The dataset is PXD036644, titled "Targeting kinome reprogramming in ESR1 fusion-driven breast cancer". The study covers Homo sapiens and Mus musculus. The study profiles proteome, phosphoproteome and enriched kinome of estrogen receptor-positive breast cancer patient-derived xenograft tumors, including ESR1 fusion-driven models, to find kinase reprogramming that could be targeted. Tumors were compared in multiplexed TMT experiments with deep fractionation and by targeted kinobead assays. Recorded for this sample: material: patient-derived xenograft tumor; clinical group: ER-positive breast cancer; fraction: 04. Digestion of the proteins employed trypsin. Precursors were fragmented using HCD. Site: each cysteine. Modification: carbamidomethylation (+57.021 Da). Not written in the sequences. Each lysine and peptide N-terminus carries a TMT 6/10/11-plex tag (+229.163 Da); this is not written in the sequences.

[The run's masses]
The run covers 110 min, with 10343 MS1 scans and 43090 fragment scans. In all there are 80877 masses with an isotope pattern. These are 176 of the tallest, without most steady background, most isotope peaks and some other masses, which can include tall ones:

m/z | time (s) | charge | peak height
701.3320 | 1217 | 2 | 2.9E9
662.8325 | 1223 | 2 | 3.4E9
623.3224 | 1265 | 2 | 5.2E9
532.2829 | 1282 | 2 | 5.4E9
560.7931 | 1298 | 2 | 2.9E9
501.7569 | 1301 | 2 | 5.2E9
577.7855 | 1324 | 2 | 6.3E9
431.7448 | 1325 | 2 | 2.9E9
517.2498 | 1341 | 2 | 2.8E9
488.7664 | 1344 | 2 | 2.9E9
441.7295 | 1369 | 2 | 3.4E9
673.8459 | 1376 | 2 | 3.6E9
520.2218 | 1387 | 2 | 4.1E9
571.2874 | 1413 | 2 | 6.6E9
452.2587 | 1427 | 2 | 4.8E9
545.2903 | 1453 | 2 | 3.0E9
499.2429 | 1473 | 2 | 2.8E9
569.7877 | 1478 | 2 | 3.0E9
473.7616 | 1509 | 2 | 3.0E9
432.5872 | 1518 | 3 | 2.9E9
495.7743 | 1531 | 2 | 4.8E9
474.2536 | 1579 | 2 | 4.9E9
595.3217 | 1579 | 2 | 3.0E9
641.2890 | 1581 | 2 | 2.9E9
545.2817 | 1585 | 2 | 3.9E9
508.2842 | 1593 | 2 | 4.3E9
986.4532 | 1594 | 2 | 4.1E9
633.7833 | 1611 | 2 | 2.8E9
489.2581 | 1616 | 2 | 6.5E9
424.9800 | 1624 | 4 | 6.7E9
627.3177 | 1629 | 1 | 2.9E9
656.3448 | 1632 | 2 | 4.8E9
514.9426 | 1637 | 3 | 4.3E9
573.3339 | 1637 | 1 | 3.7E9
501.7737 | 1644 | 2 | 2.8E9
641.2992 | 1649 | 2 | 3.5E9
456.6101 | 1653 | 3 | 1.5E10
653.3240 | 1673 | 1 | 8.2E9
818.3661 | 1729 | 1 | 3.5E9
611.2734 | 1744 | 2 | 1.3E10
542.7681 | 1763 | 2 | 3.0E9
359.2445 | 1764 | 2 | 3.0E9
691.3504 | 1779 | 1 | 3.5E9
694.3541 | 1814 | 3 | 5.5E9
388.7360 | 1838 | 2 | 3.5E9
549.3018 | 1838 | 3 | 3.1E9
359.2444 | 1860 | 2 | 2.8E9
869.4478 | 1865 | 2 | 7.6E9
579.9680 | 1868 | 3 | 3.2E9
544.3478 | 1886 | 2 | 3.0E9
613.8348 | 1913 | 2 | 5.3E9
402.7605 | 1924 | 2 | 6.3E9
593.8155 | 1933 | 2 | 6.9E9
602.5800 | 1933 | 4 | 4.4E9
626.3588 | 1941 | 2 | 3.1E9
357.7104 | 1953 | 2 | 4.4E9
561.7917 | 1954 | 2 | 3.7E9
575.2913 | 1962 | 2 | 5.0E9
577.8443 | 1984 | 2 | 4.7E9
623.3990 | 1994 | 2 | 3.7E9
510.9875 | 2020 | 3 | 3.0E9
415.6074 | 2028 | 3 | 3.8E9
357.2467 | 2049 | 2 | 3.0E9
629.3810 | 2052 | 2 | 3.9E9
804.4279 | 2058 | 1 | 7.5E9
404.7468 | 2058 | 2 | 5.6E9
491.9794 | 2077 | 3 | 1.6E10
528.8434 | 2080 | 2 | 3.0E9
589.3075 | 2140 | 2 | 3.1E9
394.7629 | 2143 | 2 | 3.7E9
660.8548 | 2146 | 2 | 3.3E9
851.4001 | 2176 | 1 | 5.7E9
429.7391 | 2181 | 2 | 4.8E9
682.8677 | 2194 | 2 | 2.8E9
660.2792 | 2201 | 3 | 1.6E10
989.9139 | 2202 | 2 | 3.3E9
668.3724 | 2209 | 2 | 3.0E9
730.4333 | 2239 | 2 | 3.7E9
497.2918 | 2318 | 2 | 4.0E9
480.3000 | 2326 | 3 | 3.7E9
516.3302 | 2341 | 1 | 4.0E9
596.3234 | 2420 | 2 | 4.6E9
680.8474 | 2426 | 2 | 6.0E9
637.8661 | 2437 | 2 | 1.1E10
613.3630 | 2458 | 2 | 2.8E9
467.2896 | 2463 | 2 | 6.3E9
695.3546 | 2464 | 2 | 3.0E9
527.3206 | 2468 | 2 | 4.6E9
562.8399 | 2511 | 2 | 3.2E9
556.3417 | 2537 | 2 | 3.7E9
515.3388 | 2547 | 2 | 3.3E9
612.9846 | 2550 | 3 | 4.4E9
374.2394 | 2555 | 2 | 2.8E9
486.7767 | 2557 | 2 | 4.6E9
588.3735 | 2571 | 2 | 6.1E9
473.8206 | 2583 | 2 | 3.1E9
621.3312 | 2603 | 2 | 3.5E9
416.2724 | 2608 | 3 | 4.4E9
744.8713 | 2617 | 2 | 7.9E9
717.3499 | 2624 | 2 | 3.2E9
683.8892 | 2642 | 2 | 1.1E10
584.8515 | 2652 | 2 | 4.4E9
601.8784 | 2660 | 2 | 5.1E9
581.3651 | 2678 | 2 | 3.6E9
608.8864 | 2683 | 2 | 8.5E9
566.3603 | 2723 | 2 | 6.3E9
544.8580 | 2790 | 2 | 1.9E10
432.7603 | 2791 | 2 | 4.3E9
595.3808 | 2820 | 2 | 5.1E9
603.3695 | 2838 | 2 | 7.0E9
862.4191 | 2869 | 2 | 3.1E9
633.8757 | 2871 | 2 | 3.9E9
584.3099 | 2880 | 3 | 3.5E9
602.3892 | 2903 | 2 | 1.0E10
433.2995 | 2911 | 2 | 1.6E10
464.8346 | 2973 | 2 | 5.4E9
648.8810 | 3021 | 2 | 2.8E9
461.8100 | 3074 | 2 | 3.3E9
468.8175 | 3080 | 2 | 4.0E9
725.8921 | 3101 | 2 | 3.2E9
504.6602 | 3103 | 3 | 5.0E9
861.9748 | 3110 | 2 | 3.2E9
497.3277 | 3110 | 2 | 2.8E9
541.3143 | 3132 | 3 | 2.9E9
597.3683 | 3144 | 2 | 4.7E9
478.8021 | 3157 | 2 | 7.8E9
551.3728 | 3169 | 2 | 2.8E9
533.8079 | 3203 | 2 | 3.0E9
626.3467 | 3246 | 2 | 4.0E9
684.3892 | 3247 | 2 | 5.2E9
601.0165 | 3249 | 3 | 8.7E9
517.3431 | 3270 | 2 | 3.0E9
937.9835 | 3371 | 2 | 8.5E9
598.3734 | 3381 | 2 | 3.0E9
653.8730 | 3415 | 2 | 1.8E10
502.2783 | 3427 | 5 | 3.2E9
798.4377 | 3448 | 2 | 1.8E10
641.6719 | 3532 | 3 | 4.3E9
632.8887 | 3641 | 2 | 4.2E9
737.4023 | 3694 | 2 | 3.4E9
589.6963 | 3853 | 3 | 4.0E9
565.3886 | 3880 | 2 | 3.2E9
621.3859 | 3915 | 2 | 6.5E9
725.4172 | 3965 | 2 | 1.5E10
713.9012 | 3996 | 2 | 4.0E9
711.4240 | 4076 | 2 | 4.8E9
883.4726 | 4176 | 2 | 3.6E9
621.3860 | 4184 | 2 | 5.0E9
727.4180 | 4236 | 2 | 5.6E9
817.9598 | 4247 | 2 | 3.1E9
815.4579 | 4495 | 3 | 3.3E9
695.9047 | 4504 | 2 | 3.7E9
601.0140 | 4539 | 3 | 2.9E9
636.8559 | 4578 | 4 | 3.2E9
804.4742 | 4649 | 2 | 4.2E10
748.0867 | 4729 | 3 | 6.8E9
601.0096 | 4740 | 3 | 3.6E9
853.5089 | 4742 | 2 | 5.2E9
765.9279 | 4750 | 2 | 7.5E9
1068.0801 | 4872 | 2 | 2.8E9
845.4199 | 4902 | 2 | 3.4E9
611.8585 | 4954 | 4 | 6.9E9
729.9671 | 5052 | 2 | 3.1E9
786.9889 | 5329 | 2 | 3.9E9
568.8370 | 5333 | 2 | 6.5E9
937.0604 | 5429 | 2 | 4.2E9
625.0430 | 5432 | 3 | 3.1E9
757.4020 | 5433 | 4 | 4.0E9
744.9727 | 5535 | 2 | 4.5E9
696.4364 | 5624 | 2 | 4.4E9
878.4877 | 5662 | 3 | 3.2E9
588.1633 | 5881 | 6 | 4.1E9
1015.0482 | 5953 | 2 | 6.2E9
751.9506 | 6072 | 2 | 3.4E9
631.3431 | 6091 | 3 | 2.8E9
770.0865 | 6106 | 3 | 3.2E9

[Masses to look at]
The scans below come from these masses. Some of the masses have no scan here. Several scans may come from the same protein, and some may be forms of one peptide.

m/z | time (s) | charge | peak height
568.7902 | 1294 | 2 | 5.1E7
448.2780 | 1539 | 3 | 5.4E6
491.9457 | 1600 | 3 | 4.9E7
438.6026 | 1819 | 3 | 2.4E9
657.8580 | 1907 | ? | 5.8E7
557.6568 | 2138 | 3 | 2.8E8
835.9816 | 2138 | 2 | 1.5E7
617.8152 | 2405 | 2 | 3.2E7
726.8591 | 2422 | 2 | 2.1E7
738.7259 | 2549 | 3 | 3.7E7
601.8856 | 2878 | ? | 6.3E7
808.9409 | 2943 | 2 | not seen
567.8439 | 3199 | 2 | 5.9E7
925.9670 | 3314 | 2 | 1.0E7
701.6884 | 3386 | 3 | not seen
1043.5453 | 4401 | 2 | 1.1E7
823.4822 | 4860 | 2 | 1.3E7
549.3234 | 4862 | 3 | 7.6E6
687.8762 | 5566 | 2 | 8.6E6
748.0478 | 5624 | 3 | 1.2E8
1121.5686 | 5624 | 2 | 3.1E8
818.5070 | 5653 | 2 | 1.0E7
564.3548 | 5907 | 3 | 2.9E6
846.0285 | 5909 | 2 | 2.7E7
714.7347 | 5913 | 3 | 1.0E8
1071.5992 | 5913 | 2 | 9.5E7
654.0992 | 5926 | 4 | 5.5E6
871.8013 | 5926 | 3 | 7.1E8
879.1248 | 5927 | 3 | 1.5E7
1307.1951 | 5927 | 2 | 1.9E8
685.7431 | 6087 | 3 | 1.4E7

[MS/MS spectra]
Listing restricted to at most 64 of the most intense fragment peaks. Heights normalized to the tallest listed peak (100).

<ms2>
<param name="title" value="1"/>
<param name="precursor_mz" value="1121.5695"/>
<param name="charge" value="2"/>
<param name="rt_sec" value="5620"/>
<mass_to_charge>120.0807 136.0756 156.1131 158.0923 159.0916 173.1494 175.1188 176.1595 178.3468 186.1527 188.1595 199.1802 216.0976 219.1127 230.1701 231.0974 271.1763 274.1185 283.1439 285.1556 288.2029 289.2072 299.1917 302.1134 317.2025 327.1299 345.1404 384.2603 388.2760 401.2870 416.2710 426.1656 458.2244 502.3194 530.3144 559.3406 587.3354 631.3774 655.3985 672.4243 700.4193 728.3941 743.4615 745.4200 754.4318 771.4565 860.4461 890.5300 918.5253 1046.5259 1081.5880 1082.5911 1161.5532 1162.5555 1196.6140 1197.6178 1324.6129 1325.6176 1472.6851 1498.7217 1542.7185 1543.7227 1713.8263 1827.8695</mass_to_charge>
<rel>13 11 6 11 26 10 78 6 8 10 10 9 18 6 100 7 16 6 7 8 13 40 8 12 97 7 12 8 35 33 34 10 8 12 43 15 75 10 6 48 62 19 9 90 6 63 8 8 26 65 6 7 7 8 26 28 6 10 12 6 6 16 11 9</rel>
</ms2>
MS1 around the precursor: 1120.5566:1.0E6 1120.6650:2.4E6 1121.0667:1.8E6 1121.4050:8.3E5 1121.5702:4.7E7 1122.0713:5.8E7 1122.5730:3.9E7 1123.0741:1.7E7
Ions assigned:
175.12 → y1
288.20 → y2
401.29 → y3
631.38 → y5
745.42 → y6
860.45 → y7
1046.53 → y8
1161.55 → y9
1324.61 → y10
1542.72 → y12
317.20 → b1
416.27 → b2
530.31 → b3
587.34 → b4
700.42 → b5
771.46 → b6
918.53 → b7
1081.59 → b8
1196.61 → b9
158.09 → y1-NH3
271.18 → y2-NH3
384.26 → y3-NH3
728.39 → y6-NH3
754.43 → b6-NH3
289.21 → a1
388.28 → a2
502.32 → a3
559.34 → a4
672.42 → a5
743.46 → a6
890.53 → a7
216.10 → internal-NT
219.11 → internal-AF
231.10 → internal-TE
274.12 → internal-DW-CO
285.16 → internal-NGL
302.11 → internal-DW
327.13 → internal-NTE-H2O
345.14 → internal-NTE
426.17 → internal-FYD
458.22 → internal-NTEL
120.08 → immonium F
136.08 → immonium Y
159.09 → immonium W
230.17 → intact tag
1082.59 → b8 13C
1162.56 → y9 13C
1197.62 → b9 13C
1325.62 → y10 13C
Candidate sequences: {"SVNGLAFYDWDNTELIR": "99%"}
From: Coatomer subunit beta' (COPB2, P35606, Homo sapiens)

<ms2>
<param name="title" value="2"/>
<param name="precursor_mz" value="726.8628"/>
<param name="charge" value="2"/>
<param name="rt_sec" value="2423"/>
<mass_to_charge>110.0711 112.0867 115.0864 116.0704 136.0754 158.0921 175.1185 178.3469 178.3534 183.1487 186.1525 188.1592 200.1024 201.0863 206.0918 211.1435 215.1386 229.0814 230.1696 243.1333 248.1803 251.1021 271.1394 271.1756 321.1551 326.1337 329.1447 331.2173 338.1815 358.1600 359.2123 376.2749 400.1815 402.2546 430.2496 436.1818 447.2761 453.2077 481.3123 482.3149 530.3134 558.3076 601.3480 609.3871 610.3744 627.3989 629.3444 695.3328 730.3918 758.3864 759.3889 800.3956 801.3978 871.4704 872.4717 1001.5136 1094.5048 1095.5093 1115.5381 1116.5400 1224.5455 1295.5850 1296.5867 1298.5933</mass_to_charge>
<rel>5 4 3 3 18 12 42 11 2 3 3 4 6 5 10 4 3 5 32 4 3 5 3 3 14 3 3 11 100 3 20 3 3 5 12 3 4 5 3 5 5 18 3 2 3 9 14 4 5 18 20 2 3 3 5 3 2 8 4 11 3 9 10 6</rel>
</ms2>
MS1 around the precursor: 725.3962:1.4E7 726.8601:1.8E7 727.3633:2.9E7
Ions assigned:
175.12 → y1
338.18 → y2
453.21 → y3
695.33 → y5
1094.50 → y9
359.21 → b1
430.25 → b2
558.31 → b3
629.34 → b4
758.39 → b5
871.47 → b6
1115.54 → b8
158.09 → y1-NH3
321.16 → y2-NH3
436.18 → y3-NH3
331.22 → a1
402.25 → a2
530.31 → a3
601.35 → a4
730.39 → a5
200.10 → internal-AQ
201.09 → internal-AE
215.14 → internal-EL-CO
243.13 → internal-EL
271.14 → internal-AQA
329.14 → internal-QAE
358.16 → internal-LED
400.18 → internal-AQAE
112.09 → immonium R-NH3
136.08 → immonium Y
230.17 → intact tag
Candidate sequences: {"EAQAELEDYR": "99%"}
From: Ankycorbin (RAI14, Q9P0K7, Homo sapiens)

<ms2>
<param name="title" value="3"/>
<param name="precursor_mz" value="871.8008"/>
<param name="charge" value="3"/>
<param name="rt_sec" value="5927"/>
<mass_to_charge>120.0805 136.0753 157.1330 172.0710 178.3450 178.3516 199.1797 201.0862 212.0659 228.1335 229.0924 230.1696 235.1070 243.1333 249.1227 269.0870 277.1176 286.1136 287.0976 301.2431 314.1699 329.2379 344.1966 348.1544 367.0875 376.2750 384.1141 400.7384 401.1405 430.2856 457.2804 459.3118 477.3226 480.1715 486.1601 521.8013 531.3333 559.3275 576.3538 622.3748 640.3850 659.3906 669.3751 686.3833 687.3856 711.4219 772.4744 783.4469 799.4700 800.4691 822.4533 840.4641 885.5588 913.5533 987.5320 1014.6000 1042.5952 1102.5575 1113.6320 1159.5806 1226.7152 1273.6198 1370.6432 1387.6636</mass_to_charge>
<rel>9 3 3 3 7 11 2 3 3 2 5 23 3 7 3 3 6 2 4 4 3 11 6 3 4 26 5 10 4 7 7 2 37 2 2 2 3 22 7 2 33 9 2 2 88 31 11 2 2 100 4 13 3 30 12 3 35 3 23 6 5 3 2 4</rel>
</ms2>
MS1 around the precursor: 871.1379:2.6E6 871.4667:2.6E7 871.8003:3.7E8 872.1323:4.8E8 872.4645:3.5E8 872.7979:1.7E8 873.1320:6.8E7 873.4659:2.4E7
Ions assigned:
376.28 → y1
477.32 → y2
640.39 → y3
711.42 → y4
840.46 → y5
987.53 → y6
1102.56 → y7
1159.58 → y8
1273.62 → y9
1387.66 → y10
329.24 → b1
430.29 → b2
559.33 → b3
687.39 → b4
800.47 → b5
913.55 → b6
1042.60 → b7
1113.63 → b8
1226.72 → b9
459.31 → y2-H2O
622.37 → y3-H2O
822.45 → y5-H2O
1370.64 → y10-NH3
669.38 → b4-H2O
783.45 → b5-NH3
301.24 → a1
531.33 → a3
659.39 → a4
772.47 → a5
885.56 → a6
1014.60 → a7
172.07 → internal-NG
201.09 → internal-EA
228.13 → internal-IN
229.09 → internal-NN
235.11 → internal-AY
243.13 → internal-IE
249.12 → internal-FE-CO
277.12 → internal-FE
286.11 → internal-NNG
287.10 → internal-NGD
314.17 → internal-IEA
348.15 → internal-FEA
401.14 → internal-NNGD
120.08 → immonium F
136.08 → immonium Y
230.17 → intact tag
Candidate sequences: {"VTEQLIEAINNGDFEAYTK": "99%"}
From: Calcium/calmodulin-dependent protein kinase type II subunit delta (CAMK2D, Q13557, Homo sapiens)

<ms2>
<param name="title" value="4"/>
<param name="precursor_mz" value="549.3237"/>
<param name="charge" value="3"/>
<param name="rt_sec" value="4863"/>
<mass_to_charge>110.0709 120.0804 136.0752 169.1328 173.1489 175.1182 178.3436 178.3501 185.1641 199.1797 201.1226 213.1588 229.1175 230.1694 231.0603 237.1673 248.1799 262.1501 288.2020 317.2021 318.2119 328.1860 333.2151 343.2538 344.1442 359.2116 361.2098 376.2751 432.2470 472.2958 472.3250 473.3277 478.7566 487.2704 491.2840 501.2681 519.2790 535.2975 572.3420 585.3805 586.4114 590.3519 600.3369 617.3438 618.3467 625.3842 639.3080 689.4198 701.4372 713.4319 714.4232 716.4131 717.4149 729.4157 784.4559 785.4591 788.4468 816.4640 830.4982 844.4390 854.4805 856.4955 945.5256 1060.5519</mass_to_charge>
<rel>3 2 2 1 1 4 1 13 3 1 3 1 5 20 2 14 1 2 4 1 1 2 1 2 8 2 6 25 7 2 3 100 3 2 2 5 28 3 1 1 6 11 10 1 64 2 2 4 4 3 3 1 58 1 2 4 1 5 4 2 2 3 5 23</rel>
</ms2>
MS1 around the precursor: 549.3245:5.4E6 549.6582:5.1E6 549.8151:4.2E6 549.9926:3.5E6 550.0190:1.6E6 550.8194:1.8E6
Ions assigned:
376.28 → y1
473.33 → y2
237.17 → y2²⁺
586.41 → y3
701.44 → y4
816.46 → y5
361.21 → b1
432.25 → b2
519.28 → b3
618.35 → b4
717.41 → b5
830.50 → b6
945.53 → b7
1060.55 → b8
501.27 → b3-H2O
600.34 → b4-H2O
333.22 → a1
491.28 → a3
590.35 → a4
689.42 → a5
185.16 → internal-VI-CO
201.12 → internal-ID-CO
213.16 → internal-VI
229.12 → internal-ID
231.06 → internal-DD
328.19 → internal-VID
344.14 → internal-IDD
230.17 → intact tag
Candidate sequences: {"MASVVIDDLPK": "99%"}
From: DNA excision repair protein ERCC-6-like (ERCC6L, Q2NKX8, Homo sapiens)

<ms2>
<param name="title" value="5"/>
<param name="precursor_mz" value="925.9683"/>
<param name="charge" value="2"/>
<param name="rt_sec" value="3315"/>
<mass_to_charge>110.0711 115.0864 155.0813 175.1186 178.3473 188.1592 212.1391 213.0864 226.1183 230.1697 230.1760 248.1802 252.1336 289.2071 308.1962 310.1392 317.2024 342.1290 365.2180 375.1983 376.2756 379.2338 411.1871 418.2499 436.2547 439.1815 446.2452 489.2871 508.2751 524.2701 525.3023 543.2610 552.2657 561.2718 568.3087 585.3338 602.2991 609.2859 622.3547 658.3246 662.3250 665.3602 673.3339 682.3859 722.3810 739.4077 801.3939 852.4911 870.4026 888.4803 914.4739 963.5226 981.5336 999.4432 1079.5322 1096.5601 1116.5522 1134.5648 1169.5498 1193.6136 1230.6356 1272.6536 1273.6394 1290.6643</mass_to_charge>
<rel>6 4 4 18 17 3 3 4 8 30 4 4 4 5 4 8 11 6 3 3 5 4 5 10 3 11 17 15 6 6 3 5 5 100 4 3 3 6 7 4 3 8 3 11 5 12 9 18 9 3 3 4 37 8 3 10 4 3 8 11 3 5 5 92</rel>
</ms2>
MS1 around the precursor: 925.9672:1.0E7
Ions assigned:
175.12 → y1
375.20 → y3
585.33 → y5
682.39 → y6
739.41 → y7
852.49 → y8
981.53 → y9
1096.56 → y10
1193.61 → y11
1290.66 → y12
317.20 → b1
446.25 → b2
561.27 → b3
658.32 → b4
870.40 → b6
999.44 → b7
1169.55 → b9
568.31 → y5-NH3
665.36 → y6-NH3
722.38 → y7-NH3
963.52 → y9-H2O
1079.53 → y10-NH3
1272.65 → y12-H2O
1273.64 → y12-NH3
543.26 → b3-H2O
289.21 → a1
418.25 → a2
155.08 → internal-GP
213.09 → internal-DP
252.13 → internal-GPP
308.20 → internal-PPL
310.14 → internal-DPP
342.13 → internal-EDP
365.22 → internal-LGPP
379.23 → internal-PPLA
439.18 → internal-EDPP
508.28 → internal-PPLAE
552.27 → internal-PPDEL
609.29 → internal-PPDELG
230.17 → intact tag
Candidate sequences: {"SEDPPDELGPPLAER": "99%"}
From: GrpE protein homolog 2, mitochondrial (GRPEL2, Q8TAA5, Homo sapiens)

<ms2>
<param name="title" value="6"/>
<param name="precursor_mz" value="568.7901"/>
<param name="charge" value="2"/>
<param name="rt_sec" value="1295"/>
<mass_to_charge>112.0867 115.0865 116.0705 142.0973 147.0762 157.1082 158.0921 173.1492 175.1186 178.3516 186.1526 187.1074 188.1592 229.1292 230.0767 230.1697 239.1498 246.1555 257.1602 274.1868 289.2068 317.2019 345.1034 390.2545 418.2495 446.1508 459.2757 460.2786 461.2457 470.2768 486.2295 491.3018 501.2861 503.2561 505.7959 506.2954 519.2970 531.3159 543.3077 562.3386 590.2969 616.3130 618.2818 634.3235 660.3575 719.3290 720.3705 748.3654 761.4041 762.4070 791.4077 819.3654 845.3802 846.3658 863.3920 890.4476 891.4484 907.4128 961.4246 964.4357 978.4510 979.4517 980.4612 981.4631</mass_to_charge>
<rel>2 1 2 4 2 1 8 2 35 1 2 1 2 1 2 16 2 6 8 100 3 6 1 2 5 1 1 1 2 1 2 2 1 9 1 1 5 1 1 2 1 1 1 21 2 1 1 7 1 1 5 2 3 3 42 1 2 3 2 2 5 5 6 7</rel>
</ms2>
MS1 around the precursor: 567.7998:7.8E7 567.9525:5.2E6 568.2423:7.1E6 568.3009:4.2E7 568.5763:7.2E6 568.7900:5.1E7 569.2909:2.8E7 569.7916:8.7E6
Ions assigned:
175.12 → y1
274.19 → y2
503.26 → y4
618.28 → y5
719.33 → y6
317.20 → b1
418.25 → b2
519.30 → b3
634.32 → b4
748.37 → b5
863.39 → b6
157.11 → y1-H2O
158.09 → y1-NH3
257.16 → y2-NH3
486.23 → y4-NH3
501.29 → b3-H2O
616.31 → b4-H2O
845.38 → b6-H2O
846.37 → b6-NH3
289.21 → a1
390.25 → a2
491.30 → a3
720.37 → a5
230.08 → internal-DN
345.10 → internal-DND
446.15 → internal-TDND
112.09 → immonium R-NH3
230.17 → intact tag
Candidate sequences: {"STTDNDVR": "99%"}
From: Ankycorbin (RAI14, Q9P0K7, Homo sapiens)

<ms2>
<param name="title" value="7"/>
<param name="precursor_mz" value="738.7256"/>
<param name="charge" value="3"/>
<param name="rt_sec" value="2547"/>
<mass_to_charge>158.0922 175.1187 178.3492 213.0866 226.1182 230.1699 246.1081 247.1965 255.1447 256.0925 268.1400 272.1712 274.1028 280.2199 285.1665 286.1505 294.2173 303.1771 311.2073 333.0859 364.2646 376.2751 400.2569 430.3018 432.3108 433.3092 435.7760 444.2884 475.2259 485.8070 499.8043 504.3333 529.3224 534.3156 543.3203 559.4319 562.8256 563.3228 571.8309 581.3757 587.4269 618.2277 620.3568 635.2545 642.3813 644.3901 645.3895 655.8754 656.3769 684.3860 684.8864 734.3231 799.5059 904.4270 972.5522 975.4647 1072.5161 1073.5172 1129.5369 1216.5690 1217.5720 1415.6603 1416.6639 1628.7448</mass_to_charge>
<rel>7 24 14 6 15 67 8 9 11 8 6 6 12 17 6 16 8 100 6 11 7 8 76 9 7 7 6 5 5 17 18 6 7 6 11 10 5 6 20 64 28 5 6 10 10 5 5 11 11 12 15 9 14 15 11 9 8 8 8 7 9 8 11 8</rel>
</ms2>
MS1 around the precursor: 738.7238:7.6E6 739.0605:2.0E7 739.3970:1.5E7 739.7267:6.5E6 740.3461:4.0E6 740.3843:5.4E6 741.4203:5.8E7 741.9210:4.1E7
Ions assigned:
175.12 → y1
303.18 → y2
475.23 → y4
635.25 → y5
734.32 → y6
904.43 → y8
975.46 → y9
1072.52 → y10
1129.54 → y11
1216.57 → y12
1415.66 → y14
587.43 → b1
294.22 → b1²⁺
799.51 → b3
400.26 → b3²⁺
435.78 → b4²⁺
499.80 → b5²⁺
543.32 → b6²⁺
571.83 → b7²⁺
620.36 → b8²⁺
655.88 → b9²⁺
684.39 → b10²⁺
158.09 → y1-NH3
285.17 → y2-H2O
286.15 → y2-NH3
618.23 → y5-NH3
534.32 → b6-H2O²⁺
562.83 → b7-H2O²⁺
563.32 → b7-NH3²⁺
559.43 → a1
213.09 → internal-PD
226.12 → internal-GPA
333.09 → internal-CGD
230.17 → intact tag
656.38 → b9²⁺ 13C
684.89 → b10²⁺ 13C
1073.52 → y10 13C
1217.57 → y12 13C
1416.66 → y14 13C
Candidate sequences: {"KPDAQSGPAGLVCGDQR": "99%"}
From: DNA-directed RNA polymerase III subunit RPC5 (POLR3E, Q9NVU0, Homo sapiens)

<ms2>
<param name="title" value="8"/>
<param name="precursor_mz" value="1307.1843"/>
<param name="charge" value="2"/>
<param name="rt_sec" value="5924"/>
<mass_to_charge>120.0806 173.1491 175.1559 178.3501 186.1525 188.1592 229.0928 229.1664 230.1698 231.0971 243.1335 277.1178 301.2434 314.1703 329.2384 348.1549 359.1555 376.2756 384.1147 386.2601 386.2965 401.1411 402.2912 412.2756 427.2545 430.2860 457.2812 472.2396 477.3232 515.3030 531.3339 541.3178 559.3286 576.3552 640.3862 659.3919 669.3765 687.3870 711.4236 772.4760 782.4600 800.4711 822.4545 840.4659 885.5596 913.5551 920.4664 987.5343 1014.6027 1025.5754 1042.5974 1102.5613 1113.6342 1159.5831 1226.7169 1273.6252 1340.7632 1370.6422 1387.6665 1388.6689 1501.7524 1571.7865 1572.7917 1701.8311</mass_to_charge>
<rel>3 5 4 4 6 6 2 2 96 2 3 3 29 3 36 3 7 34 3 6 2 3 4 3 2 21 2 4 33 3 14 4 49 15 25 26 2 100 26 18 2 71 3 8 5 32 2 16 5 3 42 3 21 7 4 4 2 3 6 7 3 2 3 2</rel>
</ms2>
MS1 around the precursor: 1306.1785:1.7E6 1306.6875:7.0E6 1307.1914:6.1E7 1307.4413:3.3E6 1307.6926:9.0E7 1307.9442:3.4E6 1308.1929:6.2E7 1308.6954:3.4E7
The same neutral mass as scan 3, in a different charge state and at about the same time. Recurring here: scan 3's y3, y4, y5, y6, y7, y8, y9 and y10.
Ions assigned:
376.28 → y1
477.32 → y2
640.39 → y3
711.42 → y4
840.47 → y5
987.53 → y6
1102.56 → y7
1159.58 → y8
1273.63 → y9
1387.67 → y10
1571.79 → y12
329.24 → b1
430.29 → b2
559.33 → b3
687.39 → b4
800.47 → b5
913.56 → b6
1042.60 → b7
1113.63 → b8
1226.72 → b9
1340.76 → b10
822.45 → y5-H2O
1370.64 → y10-NH3
412.28 → b2-H2O
541.32 → b3-H2O
669.38 → b4-H2O
782.46 → b5-H2O
1025.58 → b7-NH3
301.24 → a1
402.29 → a2
531.33 → a3
659.39 → a4
772.48 → a5
885.56 → a6
1014.60 → a7
229.09 → internal-NN
231.10 → internal-TE
243.13 → internal-IE
277.12 → internal-FE
314.17 → internal-IEA
348.15 → internal-FEA
359.16 → internal-TEQ
401.14 → internal-NNGD
427.25 → internal-LIEA
472.24 → internal-TEQL
120.08 → immonium F
230.17 → intact tag
1388.67 → y10 13C
1572.79 → y12 13C
Candidate sequences: {"VTEQLIEAINNGDFEAYTK": "90%"}
From: Calcium/calmodulin-dependent protein kinase type II subunit delta (CAMK2D, Q13557, Homo sapiens)

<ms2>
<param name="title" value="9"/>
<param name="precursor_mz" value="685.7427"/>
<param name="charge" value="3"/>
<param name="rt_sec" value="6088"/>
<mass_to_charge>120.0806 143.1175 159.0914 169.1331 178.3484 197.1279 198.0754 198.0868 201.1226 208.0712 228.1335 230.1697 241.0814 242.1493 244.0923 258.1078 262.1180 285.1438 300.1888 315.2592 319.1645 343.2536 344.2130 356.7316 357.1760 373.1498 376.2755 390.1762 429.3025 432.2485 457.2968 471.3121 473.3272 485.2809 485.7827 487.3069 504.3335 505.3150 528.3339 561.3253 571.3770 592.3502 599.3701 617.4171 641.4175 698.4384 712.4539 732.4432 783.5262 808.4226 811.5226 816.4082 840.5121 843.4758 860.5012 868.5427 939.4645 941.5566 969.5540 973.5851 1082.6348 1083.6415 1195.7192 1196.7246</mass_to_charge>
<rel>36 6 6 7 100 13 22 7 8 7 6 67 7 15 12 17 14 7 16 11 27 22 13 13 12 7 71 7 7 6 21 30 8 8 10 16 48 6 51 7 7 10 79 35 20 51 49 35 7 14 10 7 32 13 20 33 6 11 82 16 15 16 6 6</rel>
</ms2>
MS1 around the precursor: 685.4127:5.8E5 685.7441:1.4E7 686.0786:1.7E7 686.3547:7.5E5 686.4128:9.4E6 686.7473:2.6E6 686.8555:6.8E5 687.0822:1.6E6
Ions assigned:
376.28 → y1
504.33 → y2
617.42 → y3
732.44 → y4
860.50 → y5
973.59 → y6
343.25 → b1
471.31 → b2
599.37 → b3
712.45 → b4
840.51 → b5
969.55 → b6
1082.63 → b7
1195.72 → b8
843.48 → y5-NH3
315.26 → a1
571.38 → a3
941.56 → a6
242.15 → internal-QL
244.09 → internal-QD
258.11 → internal-QE
357.18 → internal-LQD
230.17 → intact tag
1083.64 → b7 13C
1196.72 → b8 13C
Candidate sequences: {"IQQLQEILQDLQK": "99%"}
From: Ankycorbin (RAI14, Q9P0K7, Homo sapiens)

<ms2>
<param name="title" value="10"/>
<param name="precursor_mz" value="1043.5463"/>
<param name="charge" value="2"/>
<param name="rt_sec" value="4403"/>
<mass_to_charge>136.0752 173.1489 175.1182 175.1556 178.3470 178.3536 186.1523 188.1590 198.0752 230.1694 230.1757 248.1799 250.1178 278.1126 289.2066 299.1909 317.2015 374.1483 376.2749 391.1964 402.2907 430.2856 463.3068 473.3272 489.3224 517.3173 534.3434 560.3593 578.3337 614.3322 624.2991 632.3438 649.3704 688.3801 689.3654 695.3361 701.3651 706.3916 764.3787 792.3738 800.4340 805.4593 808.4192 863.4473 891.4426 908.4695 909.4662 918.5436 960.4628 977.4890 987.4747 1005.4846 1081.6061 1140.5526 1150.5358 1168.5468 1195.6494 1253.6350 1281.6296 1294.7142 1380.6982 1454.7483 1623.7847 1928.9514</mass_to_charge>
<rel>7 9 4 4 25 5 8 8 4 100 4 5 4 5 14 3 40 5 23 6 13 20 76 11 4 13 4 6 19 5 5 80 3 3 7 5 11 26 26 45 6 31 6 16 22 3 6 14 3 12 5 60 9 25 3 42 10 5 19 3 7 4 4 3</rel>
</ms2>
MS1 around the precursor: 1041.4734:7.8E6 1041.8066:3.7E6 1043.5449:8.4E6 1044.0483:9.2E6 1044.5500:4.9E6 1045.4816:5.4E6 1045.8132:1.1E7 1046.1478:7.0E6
Ions assigned:
376.27 → y1
463.31 → y2
578.33 → y3
706.39 → y4
805.46 → y5
918.54 → y6
1081.61 → y7
1195.65 → y8
1294.71 → y9
1454.75 → y10
317.20 → b1
430.29 → b2
517.32 → b3
632.34 → b4
792.37 → b5
891.44 → b6
1005.48 → b7
1168.55 → b8
1281.63 → b9
1380.70 → b10
1623.78 → b12
688.38 → y4-H2O
689.37 → y4-NH3
614.33 → b4-H2O
987.47 → b7-H2O
1150.54 → b8-H2O
289.21 → a1
402.29 → a2
489.32 → a3
764.38 → a5
863.45 → a6
977.49 → a7
1140.55 → a8
1253.64 → a9
250.12 → internal-NY-CO
278.11 → internal-NY
374.15 → internal-CVN
391.20 → internal-NYI
136.08 → immonium Y
230.17 → intact tag
Candidate sequences: {"SLSDCVNYIVQDSK": "99%"}
From: Inhibitor of nuclear factor kappa-B kinase subunit alpha (CHUK, O15111, Homo sapiens)

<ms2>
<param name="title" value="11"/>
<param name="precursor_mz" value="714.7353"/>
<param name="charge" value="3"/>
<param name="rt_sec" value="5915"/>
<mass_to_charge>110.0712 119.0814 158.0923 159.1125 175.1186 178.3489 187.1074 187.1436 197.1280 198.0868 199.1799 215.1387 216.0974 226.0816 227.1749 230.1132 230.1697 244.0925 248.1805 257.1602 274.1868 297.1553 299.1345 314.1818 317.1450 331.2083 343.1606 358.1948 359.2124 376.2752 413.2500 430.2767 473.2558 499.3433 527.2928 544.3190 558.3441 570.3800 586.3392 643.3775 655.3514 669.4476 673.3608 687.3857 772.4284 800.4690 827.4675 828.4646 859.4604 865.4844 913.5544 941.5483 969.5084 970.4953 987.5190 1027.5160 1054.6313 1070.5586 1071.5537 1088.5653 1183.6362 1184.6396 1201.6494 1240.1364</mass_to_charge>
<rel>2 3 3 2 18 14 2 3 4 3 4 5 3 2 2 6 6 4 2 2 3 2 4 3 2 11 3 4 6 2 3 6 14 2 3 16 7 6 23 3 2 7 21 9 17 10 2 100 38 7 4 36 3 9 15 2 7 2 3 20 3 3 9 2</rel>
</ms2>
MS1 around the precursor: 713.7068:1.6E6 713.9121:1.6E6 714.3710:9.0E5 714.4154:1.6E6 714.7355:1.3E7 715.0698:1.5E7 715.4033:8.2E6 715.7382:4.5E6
Ions assigned:
175.12 → y1
274.19 → y2
331.21 → y3
430.28 → y4
544.32 → y5
673.36 → y6
772.43 → y7
859.46 → y8
987.52 → y9
1088.57 → y10
1201.65 → y11
359.21 → b1
473.26 → b2
586.34 → b3
828.46 → b5
941.55 → b6
1054.63 → b7
158.09 → y1-NH3
257.16 → y2-NH3
314.18 → y3-NH3
413.25 → y4-NH3
527.29 → y5-NH3
655.35 → y6-H2O
969.51 → y9-H2O
970.50 → y9-NH3
1070.56 → y10-H2O
1183.64 → y11-H2O
558.34 → a3
800.47 → a5
913.55 → a6
159.11 → internal-SV-CO
187.11 → internal-SV
187.14 → internal-LT-CO
197.13 → internal-LT-H2O
198.09 → internal-QS-H2O
199.18 → internal-LI-CO
215.14 → internal-LT
216.10 → internal-QS
226.08 → internal-EN-H2O
227.17 → internal-LI
230.11 → internal-TQ
244.09 → internal-EN
299.13 → internal-TQS-H2O
317.15 → internal-TQS
343.16 → internal-VEN
230.17 → intact tag
1071.55 → y10-H2O 13C
1184.64 → y11-H2O 13C
Candidate sequences: {"ENLELILTQSVENVGVR": "99%"}
From: Large ribosomal subunit protein bL9m (MRPL9, Q9BYD2, Homo sapiens)

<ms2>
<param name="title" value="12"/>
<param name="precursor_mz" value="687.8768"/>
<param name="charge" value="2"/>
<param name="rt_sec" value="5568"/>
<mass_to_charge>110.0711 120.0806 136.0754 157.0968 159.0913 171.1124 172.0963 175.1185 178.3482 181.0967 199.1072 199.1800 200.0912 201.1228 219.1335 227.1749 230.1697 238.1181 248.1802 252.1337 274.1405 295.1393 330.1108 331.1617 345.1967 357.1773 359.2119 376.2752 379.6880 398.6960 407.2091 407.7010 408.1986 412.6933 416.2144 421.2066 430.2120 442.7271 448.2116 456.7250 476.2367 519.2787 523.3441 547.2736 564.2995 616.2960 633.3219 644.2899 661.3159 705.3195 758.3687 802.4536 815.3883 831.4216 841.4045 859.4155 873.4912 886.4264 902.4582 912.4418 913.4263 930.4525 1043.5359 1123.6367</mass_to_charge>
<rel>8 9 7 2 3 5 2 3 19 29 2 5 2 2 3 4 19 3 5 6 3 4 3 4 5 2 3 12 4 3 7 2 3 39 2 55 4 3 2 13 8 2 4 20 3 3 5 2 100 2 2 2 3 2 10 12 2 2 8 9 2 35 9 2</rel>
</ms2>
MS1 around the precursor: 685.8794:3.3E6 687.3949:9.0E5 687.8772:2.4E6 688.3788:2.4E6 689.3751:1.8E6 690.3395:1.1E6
Ions assigned:
219.13 → y2
345.20 → b1
476.24 → b2
547.27 → b3
661.32 → b4
758.37 → b5
859.42 → b6
930.45 → b7
1043.54 → b8
201.12 → y2-H2O
644.29 → b4-NH3
841.40 → b6-H2O
912.44 → b7-H2O
913.43 → b7-NH3
519.28 → a3
633.32 → a4
831.42 → a6
902.46 → a7
230.17 → intact tag
Candidate sequences: {"DMANPTALLLS": "99%"}
From: Isocitrate dehydrogenase [NAD] subunit alpha, mitochondrial (IDH3A, P50213, Homo sapiens)

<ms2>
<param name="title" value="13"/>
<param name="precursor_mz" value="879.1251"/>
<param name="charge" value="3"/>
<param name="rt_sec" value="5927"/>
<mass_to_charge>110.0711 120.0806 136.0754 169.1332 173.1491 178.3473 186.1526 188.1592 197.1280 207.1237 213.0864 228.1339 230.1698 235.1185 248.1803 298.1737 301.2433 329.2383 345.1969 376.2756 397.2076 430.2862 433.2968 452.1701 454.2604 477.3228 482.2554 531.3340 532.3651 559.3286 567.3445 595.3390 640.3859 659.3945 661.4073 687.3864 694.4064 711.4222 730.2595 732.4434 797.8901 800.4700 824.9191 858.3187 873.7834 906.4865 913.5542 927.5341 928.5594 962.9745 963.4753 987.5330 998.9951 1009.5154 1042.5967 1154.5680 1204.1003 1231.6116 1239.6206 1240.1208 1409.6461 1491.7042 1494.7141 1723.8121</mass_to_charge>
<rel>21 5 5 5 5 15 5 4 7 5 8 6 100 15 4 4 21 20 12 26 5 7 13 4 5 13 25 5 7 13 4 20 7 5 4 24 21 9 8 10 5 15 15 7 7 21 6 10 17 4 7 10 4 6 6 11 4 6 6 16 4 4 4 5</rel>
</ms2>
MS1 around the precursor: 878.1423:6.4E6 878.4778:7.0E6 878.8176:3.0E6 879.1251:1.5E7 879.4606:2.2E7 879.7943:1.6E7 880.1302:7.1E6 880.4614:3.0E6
Relative to scan 3, the neutral mass is about 21.97 Da heavier. Shared peaks include that scan's b5, b6, b7, y1, y2, y3, y4 and y6. Moved by the same mass: scan 3's y10 to 1409.65.
Ions assigned:
376.28 → y1
477.32 → y2
640.39 → y3
711.42 → y4
987.53 → y6
1409.65 → y10
329.24 → b1
430.29 → b2
559.33 → b3
687.39 → b4
800.47 → b5
913.55 → b6
1042.60 → b7
301.24 → a1
531.33 → a3
659.39 → a4
120.08 → immonium F
136.08 → immonium Y
230.17 → intact tag
Candidate sequences: {"VTEQLIEAINNGDFEAYTK plus a sodium ion in place of a proton (+21.982 Da), site not determined": "90%"}
From: Calcium/calmodulin-dependent protein kinase type II subunit delta (CAMK2D, Q13557, Homo sapiens)

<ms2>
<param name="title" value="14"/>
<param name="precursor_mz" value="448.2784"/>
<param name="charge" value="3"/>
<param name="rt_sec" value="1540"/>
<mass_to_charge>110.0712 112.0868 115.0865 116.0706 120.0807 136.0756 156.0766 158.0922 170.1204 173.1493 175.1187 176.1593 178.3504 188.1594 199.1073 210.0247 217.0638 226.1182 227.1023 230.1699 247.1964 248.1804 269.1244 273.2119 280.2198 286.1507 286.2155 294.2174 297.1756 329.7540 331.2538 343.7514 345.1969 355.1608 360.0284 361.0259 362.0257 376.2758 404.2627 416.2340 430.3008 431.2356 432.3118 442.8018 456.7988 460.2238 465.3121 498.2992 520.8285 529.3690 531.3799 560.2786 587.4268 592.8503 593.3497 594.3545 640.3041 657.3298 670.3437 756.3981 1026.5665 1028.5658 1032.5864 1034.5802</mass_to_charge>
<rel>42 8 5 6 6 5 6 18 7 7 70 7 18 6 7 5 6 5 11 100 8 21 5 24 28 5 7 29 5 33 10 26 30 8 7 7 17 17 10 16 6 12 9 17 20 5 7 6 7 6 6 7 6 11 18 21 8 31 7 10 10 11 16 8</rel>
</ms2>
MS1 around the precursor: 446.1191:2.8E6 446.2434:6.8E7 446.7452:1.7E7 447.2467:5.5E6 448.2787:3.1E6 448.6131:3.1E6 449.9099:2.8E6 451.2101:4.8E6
Ions assigned:
175.12 → y1
593.35 → y5
297.18 → y5²⁺
756.40 → y6
587.43 → b1
294.22 → b1²⁺
404.26 → b3²⁺
158.09 → y1-NH3
112.09 → immonium R-NH3
120.08 → immonium F
136.08 → immonium Y
230.17 → intact tag
Candidate sequences: {"KYGFTLR": "35%"}
From: Microtubule-associated serine/threonine-protein kinase 2 (MAST2, Q6P0Q8, Homo sapiens) (or a close relative), if the peptide is right

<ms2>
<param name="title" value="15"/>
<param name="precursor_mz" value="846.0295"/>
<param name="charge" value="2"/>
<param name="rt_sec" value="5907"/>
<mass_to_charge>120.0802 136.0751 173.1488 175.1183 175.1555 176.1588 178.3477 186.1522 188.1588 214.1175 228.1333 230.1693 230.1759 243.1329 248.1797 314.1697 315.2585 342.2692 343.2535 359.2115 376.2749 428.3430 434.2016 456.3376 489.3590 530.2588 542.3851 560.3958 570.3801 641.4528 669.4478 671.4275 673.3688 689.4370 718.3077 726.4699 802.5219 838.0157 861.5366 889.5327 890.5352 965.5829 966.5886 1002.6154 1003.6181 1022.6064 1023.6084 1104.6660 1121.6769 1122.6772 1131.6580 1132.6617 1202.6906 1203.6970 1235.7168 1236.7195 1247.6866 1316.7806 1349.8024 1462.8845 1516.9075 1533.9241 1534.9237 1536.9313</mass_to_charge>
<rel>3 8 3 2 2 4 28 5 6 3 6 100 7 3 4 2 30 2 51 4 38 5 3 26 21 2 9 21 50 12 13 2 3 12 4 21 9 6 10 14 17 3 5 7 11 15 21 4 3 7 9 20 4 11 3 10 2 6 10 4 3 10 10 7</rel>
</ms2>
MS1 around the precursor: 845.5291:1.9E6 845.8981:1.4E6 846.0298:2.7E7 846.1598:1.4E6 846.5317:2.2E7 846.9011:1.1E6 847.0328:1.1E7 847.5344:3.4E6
Ions assigned:
376.27 → y1
489.36 → y2
560.40 → y3
689.44 → y4
802.52 → y5
965.58 → y6
1022.61 → y7
1121.68 → y8
1235.72 → y9
343.25 → b1
456.34 → b2
570.38 → b3
669.45 → b4
726.47 → b5
889.53 → b6
1002.62 → b7
1131.66 → b8
1202.69 → b9
671.43 → y4-H2O
315.26 → a1
428.34 → a2
542.39 → a3
641.45 → a4
861.54 → a6
214.12 → internal-NV
228.13 → internal-LN
243.13 → internal-LE
314.17 → internal-LEA
434.20 → internal-NVGY
136.08 → immonium Y
230.17 → intact tag
Candidate sequences: {"LLNVGYLEALK": "99%"}
From: Beta-1,4-galactosyltransferase 4 (B4GALT4, O60513, Homo sapiens)

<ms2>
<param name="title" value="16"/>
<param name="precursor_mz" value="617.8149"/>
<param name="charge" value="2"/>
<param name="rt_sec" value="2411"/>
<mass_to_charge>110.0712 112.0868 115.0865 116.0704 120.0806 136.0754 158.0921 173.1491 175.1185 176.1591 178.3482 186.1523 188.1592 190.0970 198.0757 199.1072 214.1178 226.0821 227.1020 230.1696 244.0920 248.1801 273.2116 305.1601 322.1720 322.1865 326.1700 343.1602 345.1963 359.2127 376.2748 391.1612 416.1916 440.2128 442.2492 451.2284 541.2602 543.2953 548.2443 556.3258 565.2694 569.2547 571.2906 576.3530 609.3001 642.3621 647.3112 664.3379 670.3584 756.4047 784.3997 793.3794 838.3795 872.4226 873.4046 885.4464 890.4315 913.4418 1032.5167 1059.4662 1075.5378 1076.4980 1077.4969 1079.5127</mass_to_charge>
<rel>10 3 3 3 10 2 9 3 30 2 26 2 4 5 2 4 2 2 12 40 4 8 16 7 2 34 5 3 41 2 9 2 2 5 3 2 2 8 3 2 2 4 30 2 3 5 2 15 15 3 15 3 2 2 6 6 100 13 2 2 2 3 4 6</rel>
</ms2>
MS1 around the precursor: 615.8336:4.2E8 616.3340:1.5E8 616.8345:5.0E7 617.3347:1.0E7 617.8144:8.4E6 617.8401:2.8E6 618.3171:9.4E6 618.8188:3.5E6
Ions assigned:
175.12 → y1
322.19 → y2
451.23 → y3
565.27 → y4
664.34 → y5
793.38 → y6
890.43 → y7
345.20 → b1
442.25 → b2
571.29 → b3
670.36 → b4
784.40 → b5
913.44 → b6
158.09 → y1-NH3
305.16 → y2-NH3
548.24 → y4-NH3
647.31 → y5-NH3
872.42 → y7-H2O
873.40 → y7-NH3
543.30 → a3
642.36 → a4
756.40 → a5
885.45 → a6
609.30 → parent-NH3²⁺
199.11 → internal-PE-CO
214.12 → internal-VN
226.08 → internal-NE-H2O
227.10 → internal-PE
244.09 → internal-NE
326.17 → internal-PEV
343.16 → internal-EVN
391.16 → internal-NEF
440.21 → internal-PEVN
569.25 → internal-PEVNE
112.09 → immonium R-NH3
120.08 → immonium F
230.17 → intact tag
Candidate sequences: {"DPEVNEFR": "98%"}
From: Phosphatidylinositol 4,5-bisphosphate 3-kinase catalytic subunit beta isoform (PIK3CB, P42338, Homo sapiens)

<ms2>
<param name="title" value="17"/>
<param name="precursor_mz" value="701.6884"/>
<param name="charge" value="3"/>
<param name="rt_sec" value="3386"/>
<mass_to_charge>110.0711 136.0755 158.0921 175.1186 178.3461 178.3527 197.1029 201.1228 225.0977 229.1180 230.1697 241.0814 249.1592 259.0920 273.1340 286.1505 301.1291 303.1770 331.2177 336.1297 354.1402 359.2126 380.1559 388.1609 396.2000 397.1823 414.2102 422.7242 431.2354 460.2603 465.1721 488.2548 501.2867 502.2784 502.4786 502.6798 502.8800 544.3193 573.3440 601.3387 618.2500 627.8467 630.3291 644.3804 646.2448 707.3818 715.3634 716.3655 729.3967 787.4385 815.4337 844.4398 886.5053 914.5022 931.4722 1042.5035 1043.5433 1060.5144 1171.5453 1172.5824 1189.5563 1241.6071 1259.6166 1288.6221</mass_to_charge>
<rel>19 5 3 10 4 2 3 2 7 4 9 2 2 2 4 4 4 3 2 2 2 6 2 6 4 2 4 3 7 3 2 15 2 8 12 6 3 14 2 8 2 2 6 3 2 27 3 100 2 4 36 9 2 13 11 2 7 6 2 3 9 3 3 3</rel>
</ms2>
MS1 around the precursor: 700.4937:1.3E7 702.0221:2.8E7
Ions assigned:
175.12 → y1
303.18 → y2
431.24 → y3
544.32 → y4
707.38 → y5
844.44 → y6
422.72 → y6²⁺
931.47 → y7
1060.51 → y8
1189.56 → y9
1288.62 → y10
359.21 → b1
488.25 → b2
601.34 → b3
716.37 → b4
815.43 → b5
914.50 → b6
1043.54 → b7
1172.58 → b8
1259.62 → b9
158.09 → y1-NH3
286.15 → y2-NH3
414.21 → y3-NH3
1042.50 → y8-H2O
1171.55 → y9-H2O
1241.61 → b9-H2O
331.22 → a1
460.26 → a2
573.34 → a3
787.44 → a5
886.51 → a6
197.10 → internal-SH-CO
201.12 → internal-LD-CO
225.10 → internal-SH
229.12 → internal-LD
241.08 → internal-EE-H2O
259.09 → internal-EE
273.13 → internal-HY-CO
301.13 → internal-HY
336.13 → internal-ESH-H2O
354.14 → internal-ESH
388.16 → internal-SHY
110.07 → immonium H
136.08 → immonium Y
230.17 → intact tag
Candidate sequences: {"EELDVVEESHYIQQR": "99%"}
From: DNA excision repair protein ERCC-6-like (ERCC6L, Q2NKX8, Homo sapiens)

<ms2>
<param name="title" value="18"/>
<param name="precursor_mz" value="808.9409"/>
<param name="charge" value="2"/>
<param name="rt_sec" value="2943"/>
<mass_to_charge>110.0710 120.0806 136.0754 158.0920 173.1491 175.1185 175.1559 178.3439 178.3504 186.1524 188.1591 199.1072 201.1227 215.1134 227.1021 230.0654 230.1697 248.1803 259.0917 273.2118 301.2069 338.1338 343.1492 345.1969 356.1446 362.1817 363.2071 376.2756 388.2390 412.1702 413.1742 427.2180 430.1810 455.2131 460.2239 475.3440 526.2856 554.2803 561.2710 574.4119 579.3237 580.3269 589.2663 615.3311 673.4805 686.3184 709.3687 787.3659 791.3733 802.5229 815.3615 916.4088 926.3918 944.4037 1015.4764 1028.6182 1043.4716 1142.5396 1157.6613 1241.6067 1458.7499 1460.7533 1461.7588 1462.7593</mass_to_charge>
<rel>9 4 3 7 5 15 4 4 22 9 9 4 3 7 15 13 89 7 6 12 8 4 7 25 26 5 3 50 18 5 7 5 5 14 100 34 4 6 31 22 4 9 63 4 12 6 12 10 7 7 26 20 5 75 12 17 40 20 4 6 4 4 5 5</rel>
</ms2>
Ions assigned:
376.28 → y1
475.34 → y2
574.41 → y3
673.48 → y4
802.52 → y5
1028.62 → y7
1157.66 → y8
345.20 → b1
460.22 → b2
589.27 → b3
686.32 → b4
815.36 → b5
944.40 → b6
1043.47 → b7
1142.54 → b8
1241.61 → b9
926.39 → b6-H2O
561.27 → a3
787.37 → a5
916.41 → a6
1015.48 → a7
199.11 → internal-EP-CO
227.10 → internal-EP
259.09 → internal-EE
338.13 → internal-EPE-H2O
356.14 → internal-EPE
455.21 → internal-PEEV
554.28 → internal-PEEVV
230.17 → intact tag
Candidate sequences: {"DDEPEEVVVK": "99%"}
From: DNA excision repair protein ERCC-6-like (ERCC6L, Q2NKX8, Homo sapiens)

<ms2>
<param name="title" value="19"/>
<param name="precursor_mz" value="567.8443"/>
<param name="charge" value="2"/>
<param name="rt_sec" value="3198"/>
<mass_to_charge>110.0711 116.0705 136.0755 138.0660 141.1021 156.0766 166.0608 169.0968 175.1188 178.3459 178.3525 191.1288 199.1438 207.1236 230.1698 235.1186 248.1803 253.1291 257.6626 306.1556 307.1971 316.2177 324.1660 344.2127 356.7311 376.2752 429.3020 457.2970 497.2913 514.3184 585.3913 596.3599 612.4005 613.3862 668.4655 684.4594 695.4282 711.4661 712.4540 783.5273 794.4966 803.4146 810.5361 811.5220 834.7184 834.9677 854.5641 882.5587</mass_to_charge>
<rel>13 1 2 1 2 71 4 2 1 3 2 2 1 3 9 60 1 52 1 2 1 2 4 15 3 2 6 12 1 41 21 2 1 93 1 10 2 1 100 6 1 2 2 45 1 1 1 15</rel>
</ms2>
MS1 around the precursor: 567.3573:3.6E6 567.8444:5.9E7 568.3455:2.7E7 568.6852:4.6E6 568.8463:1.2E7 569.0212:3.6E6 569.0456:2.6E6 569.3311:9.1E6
Ions assigned:
156.08 → y1
253.13 → y2
324.17 → y3
344.21 → b1
457.30 → b2
514.32 → b3
613.39 → b4
712.45 → b5
811.52 → b6
882.56 → b7
138.07 → y1-H2O
235.12 → y2-H2O
306.16 → y3-H2O
497.29 → b3-NH3
596.36 → b4-NH3
695.43 → b5-NH3
794.50 → b6-NH3
316.22 → a1
429.30 → a2
585.39 → a4
684.46 → a5
783.53 → a6
854.56 → a7
141.10 → internal-AP-CO
169.10 → internal-AP
199.14 → internal-VV
110.07 → immonium H
230.17 → intact tag
Candidate sequences: {"NLGVVVAPH": "99%"}
From: Large ribosomal subunit protein bL9m (MRPL9, Q9BYD2, Homo sapiens)

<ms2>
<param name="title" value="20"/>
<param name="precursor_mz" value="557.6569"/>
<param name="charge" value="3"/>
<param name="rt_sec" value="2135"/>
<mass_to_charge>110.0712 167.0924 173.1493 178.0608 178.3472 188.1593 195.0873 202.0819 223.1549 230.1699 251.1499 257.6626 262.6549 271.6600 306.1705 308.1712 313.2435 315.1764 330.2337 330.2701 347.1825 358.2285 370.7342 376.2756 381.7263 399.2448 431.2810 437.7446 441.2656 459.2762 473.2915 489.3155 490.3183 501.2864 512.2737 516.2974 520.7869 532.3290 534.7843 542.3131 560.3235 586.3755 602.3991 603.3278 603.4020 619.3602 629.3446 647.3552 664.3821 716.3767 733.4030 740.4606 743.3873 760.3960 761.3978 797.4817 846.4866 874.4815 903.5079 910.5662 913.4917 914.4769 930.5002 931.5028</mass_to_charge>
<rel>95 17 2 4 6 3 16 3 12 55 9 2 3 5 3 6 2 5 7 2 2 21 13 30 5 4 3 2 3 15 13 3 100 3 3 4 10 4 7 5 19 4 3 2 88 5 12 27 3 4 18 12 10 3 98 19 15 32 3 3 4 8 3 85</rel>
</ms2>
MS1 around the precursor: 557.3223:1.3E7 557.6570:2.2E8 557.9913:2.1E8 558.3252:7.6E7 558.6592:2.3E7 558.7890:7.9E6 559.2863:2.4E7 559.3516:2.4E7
Ions assigned:
376.28 → y1
490.32 → y2
603.40 → y3
740.46 → y4
370.73 → y4²⁺
797.48 → y5
399.24 → y5²⁺
910.57 → y6
358.23 → b1
459.28 → b2
560.32 → b3
647.36 → b4
761.40 → b5
874.48 → b6
931.50 → b7
534.78 → b8²⁺
473.29 → y2-NH3
586.38 → y3-NH3
441.27 → b2-H2O
542.31 → b3-H2O
629.34 → b4-H2O
743.39 → b5-H2O
913.49 → b7-H2O
914.48 → b7-NH3
330.23 → a1
431.28 → a2
532.33 → a3
619.36 → a4
733.40 → a5
846.49 → a6
903.51 → a7
167.09 → internal-GH-CO
195.09 → internal-GH
202.08 → internal-SN
223.15 → internal-HL-CO
251.15 → internal-HL
308.17 → internal-LGH
110.07 → immonium H
230.17 → intact tag
Candidate sequences: {"QTTSNLGHLNK": "99%"}
From: 26S proteasome non-ATPase regulatory subunit 14 (PSMD14, O00487, Homo sapiens)

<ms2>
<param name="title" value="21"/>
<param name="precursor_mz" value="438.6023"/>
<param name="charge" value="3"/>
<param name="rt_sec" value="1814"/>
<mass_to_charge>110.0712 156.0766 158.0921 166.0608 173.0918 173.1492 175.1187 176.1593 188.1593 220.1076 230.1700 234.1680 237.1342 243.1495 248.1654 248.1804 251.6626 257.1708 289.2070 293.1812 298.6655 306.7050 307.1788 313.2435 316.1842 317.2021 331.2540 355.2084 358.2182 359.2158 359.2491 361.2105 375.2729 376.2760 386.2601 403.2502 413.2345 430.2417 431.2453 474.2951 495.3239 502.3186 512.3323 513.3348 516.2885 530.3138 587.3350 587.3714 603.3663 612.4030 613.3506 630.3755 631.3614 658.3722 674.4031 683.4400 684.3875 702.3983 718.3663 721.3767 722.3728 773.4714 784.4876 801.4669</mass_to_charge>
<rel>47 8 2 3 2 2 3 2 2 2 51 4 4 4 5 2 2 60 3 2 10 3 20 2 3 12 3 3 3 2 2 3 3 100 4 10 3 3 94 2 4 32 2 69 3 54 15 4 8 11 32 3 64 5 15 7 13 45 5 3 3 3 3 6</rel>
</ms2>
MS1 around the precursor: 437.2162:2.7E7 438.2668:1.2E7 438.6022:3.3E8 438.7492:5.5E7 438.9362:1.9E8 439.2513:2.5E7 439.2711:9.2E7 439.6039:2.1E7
Ions assigned:
376.28 → y1
513.33 → y2
257.17 → y2²⁺
612.40 → y3
306.71 → y3²⁺
683.44 → y4
784.49 → y5
317.20 → b1
431.25 → b2
530.31 → b3
631.36 → b4
702.40 → b5
801.47 → b6
359.25 → y1-NH3
495.32 → y2-H2O
413.23 → b2-H2O
613.35 → b4-H2O
684.39 → b5-H2O
289.21 → a1
403.25 → a2
502.32 → a3
603.37 → a4
674.40 → a5
773.47 → a6
173.09 → internal-TA
237.13 → internal-VH
110.07 → immonium H
230.17 → intact tag
Candidate sequences: {"SNVTAVHK": "99%"}
From: Isocitrate dehydrogenase [NAD] subunit alpha, mitochondrial (IDH3A, P50213, Homo sapiens)

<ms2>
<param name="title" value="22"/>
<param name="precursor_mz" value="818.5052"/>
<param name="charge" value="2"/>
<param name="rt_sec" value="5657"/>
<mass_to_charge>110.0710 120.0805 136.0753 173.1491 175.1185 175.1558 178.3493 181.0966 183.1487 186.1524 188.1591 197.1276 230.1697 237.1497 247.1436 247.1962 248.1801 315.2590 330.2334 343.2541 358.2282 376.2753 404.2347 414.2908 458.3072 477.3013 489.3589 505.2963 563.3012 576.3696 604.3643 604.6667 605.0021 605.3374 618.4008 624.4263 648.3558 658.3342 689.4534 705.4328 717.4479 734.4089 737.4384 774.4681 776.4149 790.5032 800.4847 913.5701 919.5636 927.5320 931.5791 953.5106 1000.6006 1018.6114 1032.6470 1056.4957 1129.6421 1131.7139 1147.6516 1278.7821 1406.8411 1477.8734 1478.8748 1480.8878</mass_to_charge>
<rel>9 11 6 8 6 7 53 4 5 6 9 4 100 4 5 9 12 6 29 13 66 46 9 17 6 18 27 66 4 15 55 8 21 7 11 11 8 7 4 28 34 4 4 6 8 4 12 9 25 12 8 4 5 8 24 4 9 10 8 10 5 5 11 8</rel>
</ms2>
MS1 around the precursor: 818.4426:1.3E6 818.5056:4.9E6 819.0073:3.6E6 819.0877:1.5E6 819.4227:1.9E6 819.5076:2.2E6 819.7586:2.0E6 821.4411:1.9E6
Ions assigned:
376.28 → y1
489.36 → y2
618.40 → y3
705.43 → y4
919.56 → y6
1032.65 → y7
1131.71 → y8
1278.78 → y9
358.23 → b1
505.30 → b2
604.36 → b3
717.45 → b4
931.58 → b6
1018.61 → b7
1147.65 → b8
800.48 → b5-H2O
913.57 → b6-H2O
1000.60 → b7-H2O
1129.64 → b8-H2O
330.23 → a1
477.30 → a2
576.37 → a3
689.45 → a4
247.14 → internal-FV
120.08 → immonium F
230.17 → intact tag
Candidate sequences: {"QFVLTLSELK": "99%"}
From: DNA-directed RNA polymerase III subunit RPC5 (POLR3E, Q9NVU0, Homo sapiens)

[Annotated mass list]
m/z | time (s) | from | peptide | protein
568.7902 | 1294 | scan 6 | STTDNDVR | RAI14
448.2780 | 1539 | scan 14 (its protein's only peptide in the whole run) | KYGFTLR (only a guess) | MAST2 (or a close relative), if the peptide is right (rests on one peptide)
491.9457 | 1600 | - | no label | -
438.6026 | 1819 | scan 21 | SNVTAVHK | IDH3A
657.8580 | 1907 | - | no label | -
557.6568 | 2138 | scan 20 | QTTSNLGHLNK | PSMD14
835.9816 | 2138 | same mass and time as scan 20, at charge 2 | QTTSNLGHLNK | PSMD14
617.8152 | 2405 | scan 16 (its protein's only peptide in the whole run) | DPEVNEFR | PIK3CB (rests on one peptide)
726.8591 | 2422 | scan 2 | EAQAELEDYR | RAI14
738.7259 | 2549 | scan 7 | KPDAQSGPAGLVCGDQR | POLR3E
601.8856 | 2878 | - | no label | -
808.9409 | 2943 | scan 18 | DDEPEEVVVK | ERCC6L
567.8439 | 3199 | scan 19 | NLGVVVAPH | MRPL9
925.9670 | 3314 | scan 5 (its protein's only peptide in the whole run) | SEDPPDELGPPLAER | GRPEL2 (rests on one peptide)
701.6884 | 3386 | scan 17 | EELDVVEESHYIQQR | ERCC6L
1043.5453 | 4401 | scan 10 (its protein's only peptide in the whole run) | SLSDCVNYIVQDSK | CHUK (rests on one peptide)
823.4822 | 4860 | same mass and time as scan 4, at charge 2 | MASVVIDDLPK | ERCC6L
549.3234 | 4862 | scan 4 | MASVVIDDLPK | ERCC6L
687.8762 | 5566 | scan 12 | DMANPTALLLS | IDH3A
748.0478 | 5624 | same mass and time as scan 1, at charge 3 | SVNGLAFYDWDNTELIR | COPB2
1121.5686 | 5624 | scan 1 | SVNGLAFYDWDNTELIR | COPB2
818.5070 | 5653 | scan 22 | QFVLTLSELK | POLR3E
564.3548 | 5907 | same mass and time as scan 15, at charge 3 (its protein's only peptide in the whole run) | LLNVGYLEALK | B4GALT4 (rests on one peptide)
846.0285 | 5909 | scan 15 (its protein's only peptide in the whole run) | LLNVGYLEALK | B4GALT4 (rests on one peptide)
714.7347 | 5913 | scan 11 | ENLELILTQSVENVGVR | MRPL9
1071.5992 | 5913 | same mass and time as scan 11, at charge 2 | ENLELILTQSVENVGVR | MRPL9
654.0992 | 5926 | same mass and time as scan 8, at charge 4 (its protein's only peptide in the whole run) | VTEQLIEAINNGDFEAYTK | CAMK2D (rests on one peptide)
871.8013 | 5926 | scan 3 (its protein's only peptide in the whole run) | VTEQLIEAINNGDFEAYTK | CAMK2D (rests on one peptide)
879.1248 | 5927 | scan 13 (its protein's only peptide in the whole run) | VTEQLIEAINNGDFEAYTK and a sodium ion in place of a proton (+21.982 Da), position not fixed by the fragments | CAMK2D (rests on one peptide)
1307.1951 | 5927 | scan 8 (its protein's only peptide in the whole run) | VTEQLIEAINNGDFEAYTK | CAMK2D (rests on one peptide)
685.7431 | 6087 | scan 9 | IQQLQEILQDLQK | RAI14

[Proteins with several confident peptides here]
- Scans 2, 6 and 9: 3 peptides of Ankycorbin (RAI14, Q9P0K7, Homo sapiens). These scans cover residues 423-443 and 654-663 of its 980 residues.
- Scans 4, 17 and 18: 3 peptides of DNA excision repair protein ERCC-6-like (ERCC6L, Q2NKX8, Homo sapiens). These scans cover residues 686-700, 772-782 and 1007-1016 of its 1250 residues.
- Scans 7 and 22: 2 peptides of DNA-directed RNA polymerase III subunit RPC5 (POLR3E, Q9NVU0, Homo sapiens). These scans cover residues 444-460 and 573-582 of its 708 residues.
- Scans 11 and 19: 2 peptides of Large ribosomal subunit protein bL9m (MRPL9, Q9BYD2, Homo sapiens). These scans cover residues 92-108 and 196-204 of its 267 residues.
- Scans 12 and 21: 2 peptides of Isocitrate dehydrogenase [NAD] subunit alpha, mitochondrial (IDH3A, P50213, Homo sapiens). These scans cover residues 193-200 and 300-310 of its 366 residues.